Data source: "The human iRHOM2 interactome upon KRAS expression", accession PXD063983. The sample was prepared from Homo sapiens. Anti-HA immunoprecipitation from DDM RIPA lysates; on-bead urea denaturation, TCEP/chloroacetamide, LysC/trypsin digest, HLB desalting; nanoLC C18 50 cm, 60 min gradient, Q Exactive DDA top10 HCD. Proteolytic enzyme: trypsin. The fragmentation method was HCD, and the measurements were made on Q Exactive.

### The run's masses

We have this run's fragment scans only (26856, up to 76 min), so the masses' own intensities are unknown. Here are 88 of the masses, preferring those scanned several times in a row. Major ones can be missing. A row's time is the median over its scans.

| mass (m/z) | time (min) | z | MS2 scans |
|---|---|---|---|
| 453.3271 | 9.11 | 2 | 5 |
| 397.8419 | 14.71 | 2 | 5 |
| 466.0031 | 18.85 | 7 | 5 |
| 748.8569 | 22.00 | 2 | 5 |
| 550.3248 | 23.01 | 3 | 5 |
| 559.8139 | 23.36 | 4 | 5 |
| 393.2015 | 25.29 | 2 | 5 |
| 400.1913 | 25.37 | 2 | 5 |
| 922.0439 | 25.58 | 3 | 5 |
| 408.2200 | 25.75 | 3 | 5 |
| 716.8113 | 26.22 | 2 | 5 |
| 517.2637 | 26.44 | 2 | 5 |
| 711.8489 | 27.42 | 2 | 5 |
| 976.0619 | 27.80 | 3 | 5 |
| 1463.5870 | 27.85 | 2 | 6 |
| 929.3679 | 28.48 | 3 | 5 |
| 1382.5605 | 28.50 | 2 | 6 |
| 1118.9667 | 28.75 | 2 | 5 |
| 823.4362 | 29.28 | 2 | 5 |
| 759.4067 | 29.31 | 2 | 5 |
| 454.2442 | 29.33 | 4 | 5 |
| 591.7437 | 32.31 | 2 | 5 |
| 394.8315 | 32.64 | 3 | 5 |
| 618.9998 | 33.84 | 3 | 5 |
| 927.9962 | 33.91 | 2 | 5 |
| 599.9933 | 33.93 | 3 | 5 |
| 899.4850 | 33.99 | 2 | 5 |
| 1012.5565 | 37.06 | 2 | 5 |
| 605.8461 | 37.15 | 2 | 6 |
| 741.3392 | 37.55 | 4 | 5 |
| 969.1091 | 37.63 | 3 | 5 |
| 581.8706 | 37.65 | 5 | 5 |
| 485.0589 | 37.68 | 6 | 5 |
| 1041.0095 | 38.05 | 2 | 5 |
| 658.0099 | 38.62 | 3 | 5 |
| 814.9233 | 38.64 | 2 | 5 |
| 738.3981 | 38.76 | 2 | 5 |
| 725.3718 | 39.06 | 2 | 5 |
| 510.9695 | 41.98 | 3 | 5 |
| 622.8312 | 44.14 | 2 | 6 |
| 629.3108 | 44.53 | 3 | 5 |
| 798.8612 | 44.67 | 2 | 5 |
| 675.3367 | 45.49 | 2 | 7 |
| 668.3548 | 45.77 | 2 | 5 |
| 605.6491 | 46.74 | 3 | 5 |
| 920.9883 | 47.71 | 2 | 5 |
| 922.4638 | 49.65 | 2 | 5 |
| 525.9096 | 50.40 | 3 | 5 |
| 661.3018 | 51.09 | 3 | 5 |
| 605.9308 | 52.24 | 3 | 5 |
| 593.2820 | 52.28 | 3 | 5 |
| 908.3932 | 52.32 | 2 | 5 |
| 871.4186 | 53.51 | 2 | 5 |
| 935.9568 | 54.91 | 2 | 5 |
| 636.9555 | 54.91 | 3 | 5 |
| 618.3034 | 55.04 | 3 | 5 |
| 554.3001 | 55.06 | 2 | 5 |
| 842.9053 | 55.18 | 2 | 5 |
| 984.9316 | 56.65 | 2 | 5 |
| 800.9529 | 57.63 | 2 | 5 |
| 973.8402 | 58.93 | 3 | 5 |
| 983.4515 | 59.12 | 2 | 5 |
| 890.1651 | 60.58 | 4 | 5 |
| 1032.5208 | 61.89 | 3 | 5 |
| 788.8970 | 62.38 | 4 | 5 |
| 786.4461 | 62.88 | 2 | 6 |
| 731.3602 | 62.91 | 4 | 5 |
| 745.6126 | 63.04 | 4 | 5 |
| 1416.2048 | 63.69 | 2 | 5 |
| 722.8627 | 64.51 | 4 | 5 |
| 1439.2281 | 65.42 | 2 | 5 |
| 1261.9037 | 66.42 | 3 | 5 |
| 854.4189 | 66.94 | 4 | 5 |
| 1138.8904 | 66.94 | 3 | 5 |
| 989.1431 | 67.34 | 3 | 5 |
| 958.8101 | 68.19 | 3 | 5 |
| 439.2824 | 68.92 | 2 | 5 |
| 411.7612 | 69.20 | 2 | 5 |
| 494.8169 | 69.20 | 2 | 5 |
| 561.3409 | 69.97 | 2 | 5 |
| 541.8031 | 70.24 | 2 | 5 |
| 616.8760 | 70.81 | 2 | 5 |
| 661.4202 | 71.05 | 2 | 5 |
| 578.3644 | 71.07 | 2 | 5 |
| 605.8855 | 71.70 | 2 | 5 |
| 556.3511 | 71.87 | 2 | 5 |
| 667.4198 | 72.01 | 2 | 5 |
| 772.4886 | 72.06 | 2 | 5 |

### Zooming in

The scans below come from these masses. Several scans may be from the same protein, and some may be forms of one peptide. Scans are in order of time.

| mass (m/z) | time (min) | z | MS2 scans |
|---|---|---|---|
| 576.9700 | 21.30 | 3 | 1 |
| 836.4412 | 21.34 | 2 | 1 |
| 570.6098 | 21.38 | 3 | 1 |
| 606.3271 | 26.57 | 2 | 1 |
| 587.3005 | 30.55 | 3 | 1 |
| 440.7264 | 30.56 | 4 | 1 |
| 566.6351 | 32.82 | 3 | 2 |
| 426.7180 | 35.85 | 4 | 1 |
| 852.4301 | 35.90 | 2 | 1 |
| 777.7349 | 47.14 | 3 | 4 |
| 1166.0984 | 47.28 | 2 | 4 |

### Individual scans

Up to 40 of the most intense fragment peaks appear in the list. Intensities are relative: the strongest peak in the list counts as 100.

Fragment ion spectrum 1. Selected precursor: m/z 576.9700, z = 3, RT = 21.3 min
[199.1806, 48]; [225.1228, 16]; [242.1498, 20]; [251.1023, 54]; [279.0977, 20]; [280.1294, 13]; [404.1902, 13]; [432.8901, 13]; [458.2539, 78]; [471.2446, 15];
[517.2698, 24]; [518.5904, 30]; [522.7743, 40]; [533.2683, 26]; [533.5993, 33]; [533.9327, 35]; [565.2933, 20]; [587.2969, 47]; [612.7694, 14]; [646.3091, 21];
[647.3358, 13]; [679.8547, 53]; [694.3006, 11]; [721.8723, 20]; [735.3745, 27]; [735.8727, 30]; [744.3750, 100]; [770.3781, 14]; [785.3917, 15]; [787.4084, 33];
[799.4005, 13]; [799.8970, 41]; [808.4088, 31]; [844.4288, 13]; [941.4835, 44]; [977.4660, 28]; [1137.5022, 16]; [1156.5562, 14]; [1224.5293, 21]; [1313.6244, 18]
Best match: LQEK[Carbamidomethyl]EELRELNDR
Confidence: 0.75
Alternatives: none close
Source protein: Lamin-B1 (LMNB1, P20700) (or a close relative), if the peptide is right
Fragment ions:
m/z 225.12: b2-NH3
m/z 242.15: b2
m/z 404.19: y3
m/z 458.25: y7^2+
m/z 517.27: y4
m/z 522.77: y8^2+
m/z 587.30: y9^2+
m/z 646.31: y5
m/z 679.85: y10^2+
m/z 735.37: y11-H2O^2+
m/z 735.87: y11-H2O^2+ M+1
m/z 744.38: y11^2+
m/z 785.39: y6-NH3
m/z 799.40: y12-H2O^2+
m/z 799.90: y12-NH3^2+
m/z 808.41: y12^2+
m/z 1156.56: y9-NH3

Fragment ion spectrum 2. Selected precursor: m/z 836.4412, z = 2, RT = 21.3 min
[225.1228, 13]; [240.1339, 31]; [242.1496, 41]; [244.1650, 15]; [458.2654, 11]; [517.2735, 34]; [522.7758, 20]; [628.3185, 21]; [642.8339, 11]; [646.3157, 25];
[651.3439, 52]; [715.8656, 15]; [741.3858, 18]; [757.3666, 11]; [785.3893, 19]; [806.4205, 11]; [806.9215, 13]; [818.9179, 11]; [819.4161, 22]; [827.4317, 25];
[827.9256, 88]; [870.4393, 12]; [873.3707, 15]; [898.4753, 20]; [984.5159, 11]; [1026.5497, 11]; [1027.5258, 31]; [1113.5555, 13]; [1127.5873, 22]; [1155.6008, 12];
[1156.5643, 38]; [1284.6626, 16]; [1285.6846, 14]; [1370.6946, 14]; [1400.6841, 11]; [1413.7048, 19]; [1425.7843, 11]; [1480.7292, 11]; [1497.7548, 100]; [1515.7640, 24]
Best match: LQEKEELRELNDR
Confidence: 0.99
Alternatives: none close
Source protein: Lamin-B1 (LMNB1, P20700) (or a close relative)
Fragment ions:
m/z 225.12: b2-NH3
m/z 242.15: b2
m/z 517.27: y4
m/z 522.78: y8^2+
m/z 642.83: y10-NH3^2+
m/z 646.32: y5
m/z 651.34: y10^2+
m/z 715.87: y11^2+
m/z 757.37: b6
m/z 785.39: y6-NH3
m/z 827.43: precursor-H2O^2+
m/z 827.93: precursor-NH3^2+
m/z 898.48: y7-NH3
m/z 1026.55: b8
m/z 1027.53: y8-NH3
m/z 1155.60: b9
m/z 1156.56: y9-NH3
m/z 1284.66: y10-NH3
m/z 1413.70: y11-NH3
m/z 1480.73: b12-NH3
m/z 1497.75: b12

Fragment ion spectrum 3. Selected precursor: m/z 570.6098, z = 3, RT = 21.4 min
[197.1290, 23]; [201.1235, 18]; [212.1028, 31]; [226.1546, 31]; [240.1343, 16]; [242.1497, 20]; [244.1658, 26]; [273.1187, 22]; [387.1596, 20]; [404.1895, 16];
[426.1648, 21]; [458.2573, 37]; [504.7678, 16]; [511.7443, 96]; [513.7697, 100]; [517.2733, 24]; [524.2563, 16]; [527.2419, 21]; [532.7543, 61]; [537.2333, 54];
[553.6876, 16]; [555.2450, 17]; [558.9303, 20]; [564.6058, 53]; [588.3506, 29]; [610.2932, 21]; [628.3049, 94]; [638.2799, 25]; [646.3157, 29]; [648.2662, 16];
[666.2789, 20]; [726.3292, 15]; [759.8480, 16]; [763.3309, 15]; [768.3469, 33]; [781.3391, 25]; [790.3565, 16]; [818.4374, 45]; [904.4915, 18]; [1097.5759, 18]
Against scan 2, the neutral mass is about 37.94 Da heavier. The peaks in common include scan 2's b2, y4 and y5.
Best match: LQEKEELRELNDR with a calcium ion in place of two protons (+37.947 Da); the site is not settled
Confidence: 0.90
Alternatives: none close
Source protein: Lamin-B1 (LMNB1, P20700) (or a close relative)
Fragment ions:
m/z 242.15: b2
m/z 273.12: y2-NH3
m/z 387.16: y3-NH3
m/z 404.19: y3
m/z 458.26: y7^2+
m/z 513.77: y8-H2O^2+
m/z 517.27: y4
m/z 532.75: b8^2+
m/z 537.23: b4
m/z 564.61: precursor-H2O^3+
m/z 628.30: y5-H2O
m/z 638.28: a5
m/z 646.32: y5
m/z 648.27: b5-H2O
m/z 666.28: b5
m/z 726.33: y11-NH3^2+
m/z 759.85: b12-NH3^2+
m/z 768.35: b12^2+
m/z 790.36: y12-NH3^2+

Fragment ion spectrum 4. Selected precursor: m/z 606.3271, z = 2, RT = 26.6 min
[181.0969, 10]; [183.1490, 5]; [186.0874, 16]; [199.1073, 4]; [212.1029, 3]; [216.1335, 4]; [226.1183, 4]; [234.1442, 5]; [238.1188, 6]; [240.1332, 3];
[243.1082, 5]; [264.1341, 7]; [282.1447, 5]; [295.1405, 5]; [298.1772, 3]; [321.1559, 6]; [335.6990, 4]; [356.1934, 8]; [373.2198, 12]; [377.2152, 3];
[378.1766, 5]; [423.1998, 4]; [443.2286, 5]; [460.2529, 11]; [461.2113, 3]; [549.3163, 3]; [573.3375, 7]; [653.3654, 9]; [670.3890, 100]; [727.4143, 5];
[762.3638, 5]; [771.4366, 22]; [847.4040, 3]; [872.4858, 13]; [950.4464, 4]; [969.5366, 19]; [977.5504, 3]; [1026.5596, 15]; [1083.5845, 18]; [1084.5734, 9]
Best match: [Carbamidomethyl]-AGGPTTPLSPTR
Confidence: 0.90
Alternatives: none close
Source protein: Lamin-B1 (LMNB1, P20700)
Fragment ions:
m/z 181.10: internal-PT-H2O
m/z 186.09: b2
m/z 199.11: internal-PT
m/z 212.10: internal-GGP
m/z 243.11: b3
m/z 298.18: internal-PLS
m/z 335.70: y6^2+
m/z 356.19: y3-NH3
m/z 373.22: y3
m/z 377.22: y7-H2O^2+
m/z 423.20: b5-H2O
m/z 443.23: y4-NH3
m/z 460.25: y4
m/z 573.34: y5
m/z 653.37: y6-NH3
m/z 670.39: y6
m/z 771.44: y7
m/z 872.49: y8
m/z 969.54: y9
m/z 1026.56: y10
m/z 1083.58: y11

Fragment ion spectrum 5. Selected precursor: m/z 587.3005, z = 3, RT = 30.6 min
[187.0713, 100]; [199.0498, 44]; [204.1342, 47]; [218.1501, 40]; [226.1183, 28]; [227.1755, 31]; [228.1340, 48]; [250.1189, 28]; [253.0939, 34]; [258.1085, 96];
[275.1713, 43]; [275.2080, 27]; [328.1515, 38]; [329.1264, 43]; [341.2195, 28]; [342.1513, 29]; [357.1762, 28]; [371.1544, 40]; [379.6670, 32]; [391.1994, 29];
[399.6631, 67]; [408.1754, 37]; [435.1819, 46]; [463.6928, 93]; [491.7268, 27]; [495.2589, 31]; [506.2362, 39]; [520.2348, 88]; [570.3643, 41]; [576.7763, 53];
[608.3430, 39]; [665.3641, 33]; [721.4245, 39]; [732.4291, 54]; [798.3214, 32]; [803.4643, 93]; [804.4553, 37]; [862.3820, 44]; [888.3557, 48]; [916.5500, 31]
Best match: C[Carbamidomethyl]K[Carbamidomethyl]AEHDQLLLNYAK
Confidence: 0.55
Alternatives: [Carbamidomethyl]-C[Carbamidomethyl]KAEHDQLLLNYAK (prob. 0.10); C[Carbamidomethyl]KAEH[Carbamidomethyl]DQLLLNYAK (prob. 0.05)
These differ only in where the modification sits.
Source protein: Lamin-B1 (LMNB1, P20700), if the peptide is right
Fragment ions, assuming the first:
m/z 218.15: y2
m/z 329.13: b2-NH3
m/z 341.22: internal-LLN
m/z 342.15: b5^2+
m/z 357.18: internal-DQL
m/z 391.20: internal-LNY
m/z 399.66: b6^2+
m/z 463.69: b7^2+
m/z 495.26: y4
m/z 520.23: b8^2+
m/z 576.78: b9^2+
m/z 608.34: y5
m/z 721.42: y6
m/z 798.32: b6

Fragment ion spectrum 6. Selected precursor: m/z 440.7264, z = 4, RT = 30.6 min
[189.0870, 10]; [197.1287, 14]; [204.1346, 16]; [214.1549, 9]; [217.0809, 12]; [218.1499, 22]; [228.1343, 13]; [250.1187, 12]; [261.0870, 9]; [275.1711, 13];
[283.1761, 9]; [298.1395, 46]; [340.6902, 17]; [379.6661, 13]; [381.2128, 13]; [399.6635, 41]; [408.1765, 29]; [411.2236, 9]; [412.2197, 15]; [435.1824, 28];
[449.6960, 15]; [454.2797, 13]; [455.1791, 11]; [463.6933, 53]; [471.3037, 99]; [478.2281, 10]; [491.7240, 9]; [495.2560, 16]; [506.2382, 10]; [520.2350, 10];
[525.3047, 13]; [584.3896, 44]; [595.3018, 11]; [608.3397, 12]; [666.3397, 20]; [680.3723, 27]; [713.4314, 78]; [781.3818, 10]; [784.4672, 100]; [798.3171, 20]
Best match: [Carbamidomethyl]-C[Carbamidomethyl]KAEHDQLLLNYAK
Confidence: 0.35
Alternatives: C[Carbamidomethyl]K[Carbamidomethyl]AEHDQLLLNYAK (prob. 0.20); C[Carbamidomethyl]KAEH[Carbamidomethyl]DQLLLNYAK (prob. 0.10); C[Carbamidomethyl]KAEHD[Carbamidomethyl]QLLLNYAK (prob. 0.05)
These differ only in where the modification sits.
Source protein: Lamin-B1 (LMNB1, P20700), if the peptide is right
Fragment ions, assuming the first:
m/z 218.15: y2
m/z 381.21: y3
m/z 399.66: b6^2+
m/z 455.18: b7-NH3^2+
m/z 463.69: b7^2+
m/z 478.23: y4-NH3
m/z 495.26: y4
m/z 520.24: b8^2+
m/z 608.34: y5
m/z 798.32: b6

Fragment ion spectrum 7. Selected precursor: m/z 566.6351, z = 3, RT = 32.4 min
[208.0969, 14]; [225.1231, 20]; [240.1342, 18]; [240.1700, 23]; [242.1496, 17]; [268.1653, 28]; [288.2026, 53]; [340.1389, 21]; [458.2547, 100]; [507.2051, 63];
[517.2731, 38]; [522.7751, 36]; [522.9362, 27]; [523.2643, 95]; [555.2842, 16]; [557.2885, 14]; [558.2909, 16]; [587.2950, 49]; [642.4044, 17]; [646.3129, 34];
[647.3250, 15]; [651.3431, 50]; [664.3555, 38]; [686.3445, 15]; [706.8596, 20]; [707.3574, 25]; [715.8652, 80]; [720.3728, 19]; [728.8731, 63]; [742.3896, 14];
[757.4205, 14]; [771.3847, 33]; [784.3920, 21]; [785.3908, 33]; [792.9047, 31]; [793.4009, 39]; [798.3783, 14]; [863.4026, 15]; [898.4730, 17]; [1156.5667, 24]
Best match: unassigned

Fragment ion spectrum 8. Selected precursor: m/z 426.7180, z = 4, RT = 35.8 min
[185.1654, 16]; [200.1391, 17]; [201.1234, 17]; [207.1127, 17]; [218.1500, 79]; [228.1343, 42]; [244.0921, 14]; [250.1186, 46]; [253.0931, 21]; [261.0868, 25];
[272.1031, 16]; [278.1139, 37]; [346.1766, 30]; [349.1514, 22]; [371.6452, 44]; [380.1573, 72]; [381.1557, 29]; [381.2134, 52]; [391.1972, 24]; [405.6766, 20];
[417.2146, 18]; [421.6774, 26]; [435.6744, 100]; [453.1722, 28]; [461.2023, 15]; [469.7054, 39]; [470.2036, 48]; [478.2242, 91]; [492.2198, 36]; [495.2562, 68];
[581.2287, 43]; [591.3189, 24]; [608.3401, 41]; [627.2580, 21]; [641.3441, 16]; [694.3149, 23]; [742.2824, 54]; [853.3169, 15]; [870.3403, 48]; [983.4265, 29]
Best match: no confident match

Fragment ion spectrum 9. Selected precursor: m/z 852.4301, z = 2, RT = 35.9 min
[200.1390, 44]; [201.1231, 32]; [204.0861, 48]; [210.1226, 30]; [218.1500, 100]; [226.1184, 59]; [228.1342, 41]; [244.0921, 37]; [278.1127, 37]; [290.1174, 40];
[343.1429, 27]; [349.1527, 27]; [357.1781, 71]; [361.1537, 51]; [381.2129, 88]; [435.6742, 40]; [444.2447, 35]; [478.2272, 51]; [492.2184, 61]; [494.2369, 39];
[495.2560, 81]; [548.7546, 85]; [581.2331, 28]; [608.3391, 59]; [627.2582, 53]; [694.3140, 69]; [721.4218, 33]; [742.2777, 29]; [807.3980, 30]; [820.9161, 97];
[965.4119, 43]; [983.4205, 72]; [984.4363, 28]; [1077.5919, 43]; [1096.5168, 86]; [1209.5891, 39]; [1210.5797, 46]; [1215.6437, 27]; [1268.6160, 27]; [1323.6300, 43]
Best match: no reliable match

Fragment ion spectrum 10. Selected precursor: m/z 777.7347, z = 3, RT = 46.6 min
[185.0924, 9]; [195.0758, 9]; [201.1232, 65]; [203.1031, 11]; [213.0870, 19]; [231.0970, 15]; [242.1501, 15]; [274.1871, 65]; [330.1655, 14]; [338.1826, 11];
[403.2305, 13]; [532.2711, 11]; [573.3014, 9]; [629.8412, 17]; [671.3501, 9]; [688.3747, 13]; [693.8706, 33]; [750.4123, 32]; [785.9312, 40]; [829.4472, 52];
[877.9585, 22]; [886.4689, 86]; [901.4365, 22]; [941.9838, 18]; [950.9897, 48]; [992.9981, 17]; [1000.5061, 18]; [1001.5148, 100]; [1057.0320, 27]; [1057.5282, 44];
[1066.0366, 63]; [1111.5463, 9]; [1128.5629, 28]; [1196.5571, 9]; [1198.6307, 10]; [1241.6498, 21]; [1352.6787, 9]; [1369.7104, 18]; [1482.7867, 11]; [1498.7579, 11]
Best match: SLETENSALQLQVTEREEVR
Confidence: 0.99
Alternatives: none close
Source protein: Lamin-B1 (LMNB1, P20700)
Fragment ions:
m/z 201.12: b2
m/z 203.10: internal-ET-CO
m/z 213.09: internal-ET-H2O
m/z 231.10: internal-ET
m/z 242.15: internal-LQ
m/z 274.19: y2
m/z 330.17: b3
m/z 403.23: y3
m/z 532.27: y4
m/z 573.30: y9^2+
m/z 629.84: y10^2+
m/z 671.35: y5-NH3
m/z 688.37: y5
m/z 693.87: y11^2+
m/z 750.41: y12^2+
m/z 785.93: y13^2+
m/z 829.45: y14^2+
m/z 877.96: y15-NH3^2+
m/z 886.47: y15^2+
m/z 901.44: y7-NH3
m/z 941.98: y16-H2O^2+
m/z 950.99: y16^2+
m/z 993.00: y17-NH3^2+
m/z 1000.51: y8-NH3
m/z 1001.51: y17^2+
m/z 1057.03: y18-H2O^2+
m/z 1057.53: y18-NH3^2+
m/z 1066.04: y18^2+
m/z 1128.56: y9-NH3
m/z 1241.65: y10-NH3
m/z 1369.71: y11-NH3
m/z 1482.79: y12-NH3

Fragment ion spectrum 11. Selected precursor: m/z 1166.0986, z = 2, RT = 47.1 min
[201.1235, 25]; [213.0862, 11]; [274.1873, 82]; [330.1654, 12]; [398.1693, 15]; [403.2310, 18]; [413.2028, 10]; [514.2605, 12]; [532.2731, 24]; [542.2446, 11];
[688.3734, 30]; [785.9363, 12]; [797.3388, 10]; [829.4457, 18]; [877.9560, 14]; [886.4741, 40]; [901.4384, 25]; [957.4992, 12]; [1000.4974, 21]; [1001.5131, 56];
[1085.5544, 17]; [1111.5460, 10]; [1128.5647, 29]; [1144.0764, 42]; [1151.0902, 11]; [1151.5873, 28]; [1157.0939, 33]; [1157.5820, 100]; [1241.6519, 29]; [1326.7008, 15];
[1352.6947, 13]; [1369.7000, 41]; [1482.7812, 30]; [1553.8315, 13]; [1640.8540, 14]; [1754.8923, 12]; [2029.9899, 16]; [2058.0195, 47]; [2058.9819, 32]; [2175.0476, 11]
The same neutral mass as scan 10, at another charge and at about the same time. Shared peaks include scan 10's y2, y3, y4, y5, y13^2+, y14^2+, y15^2+ and y17^2+.
Best match: SLETENSALQLQVTEREEVR
Confidence: 0.90
Alternatives: none close
Source protein: Lamin-B1 (LMNB1, P20700)
Fragment ions:
m/z 201.12: b2
m/z 274.19: y2
m/z 330.17: b3
m/z 403.23: y3
m/z 413.20: b4-H2O
m/z 514.26: y4-H2O
m/z 532.27: y4
m/z 542.24: b5-H2O
m/z 688.37: y5
m/z 785.94: y13^2+
m/z 829.45: y14^2+
m/z 877.96: y15-NH3^2+
m/z 886.47: y15^2+
m/z 901.44: y7-NH3
m/z 1000.50: y8-NH3
m/z 1001.51: y17^2+
m/z 1128.56: y9-NH3
m/z 1157.09: precursor-H2O^2+
m/z 1157.58: precursor-NH3^2+
m/z 1241.65: y10-NH3
m/z 1369.70: y11-NH3
m/z 1482.78: y12-NH3
m/z 1553.83: y13-NH3
m/z 1640.85: y14-NH3
m/z 1754.89: y15-NH3
m/z 2058.02: b18

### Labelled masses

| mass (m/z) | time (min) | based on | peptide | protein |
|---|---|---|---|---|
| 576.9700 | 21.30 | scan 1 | LQEK[Carbamidomethyl]EELRELNDR (uncertain) | LMNB1 (or a close relative), if the peptide is right |
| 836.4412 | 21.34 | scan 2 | LQEKEELRELNDR | LMNB1 (or a close relative) |
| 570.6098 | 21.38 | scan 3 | LQEKEELRELNDR + a calcium ion in place of two protons (+37.947 Da) (site open) | LMNB1 (or a close relative) |
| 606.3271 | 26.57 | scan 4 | [Carbamidomethyl]-AGGPTTPLSPTR | LMNB1 |
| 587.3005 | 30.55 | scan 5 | C[Carbamidomethyl]K[Carbamidomethyl]AEHDQLLLNYAK (uncertain) | LMNB1, if the peptide is right |
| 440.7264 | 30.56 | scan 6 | [Carbamidomethyl]-C[Carbamidomethyl]KAEHDQLLLNYAK (only a guess) | LMNB1, if the peptide is right |
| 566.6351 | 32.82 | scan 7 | not assigned | - |
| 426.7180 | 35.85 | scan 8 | not assigned | - |
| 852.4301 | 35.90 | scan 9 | not assigned | - |
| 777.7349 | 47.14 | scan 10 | SLETENSALQLQVTEREEVR | LMNB1 |
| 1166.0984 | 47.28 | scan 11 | SLETENSALQLQVTEREEVR | LMNB1 |

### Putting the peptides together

- Scans 2, 3, 4, 10 and 11: 3 peptides of Lamin-B1 (LMNB1, P20700). These scans cover residues 15-26, 30-42 and 52-71 of its 586 residues. 1 of the peptides could also come from a close relative. Scans 1, 5 and 6 may belong here too.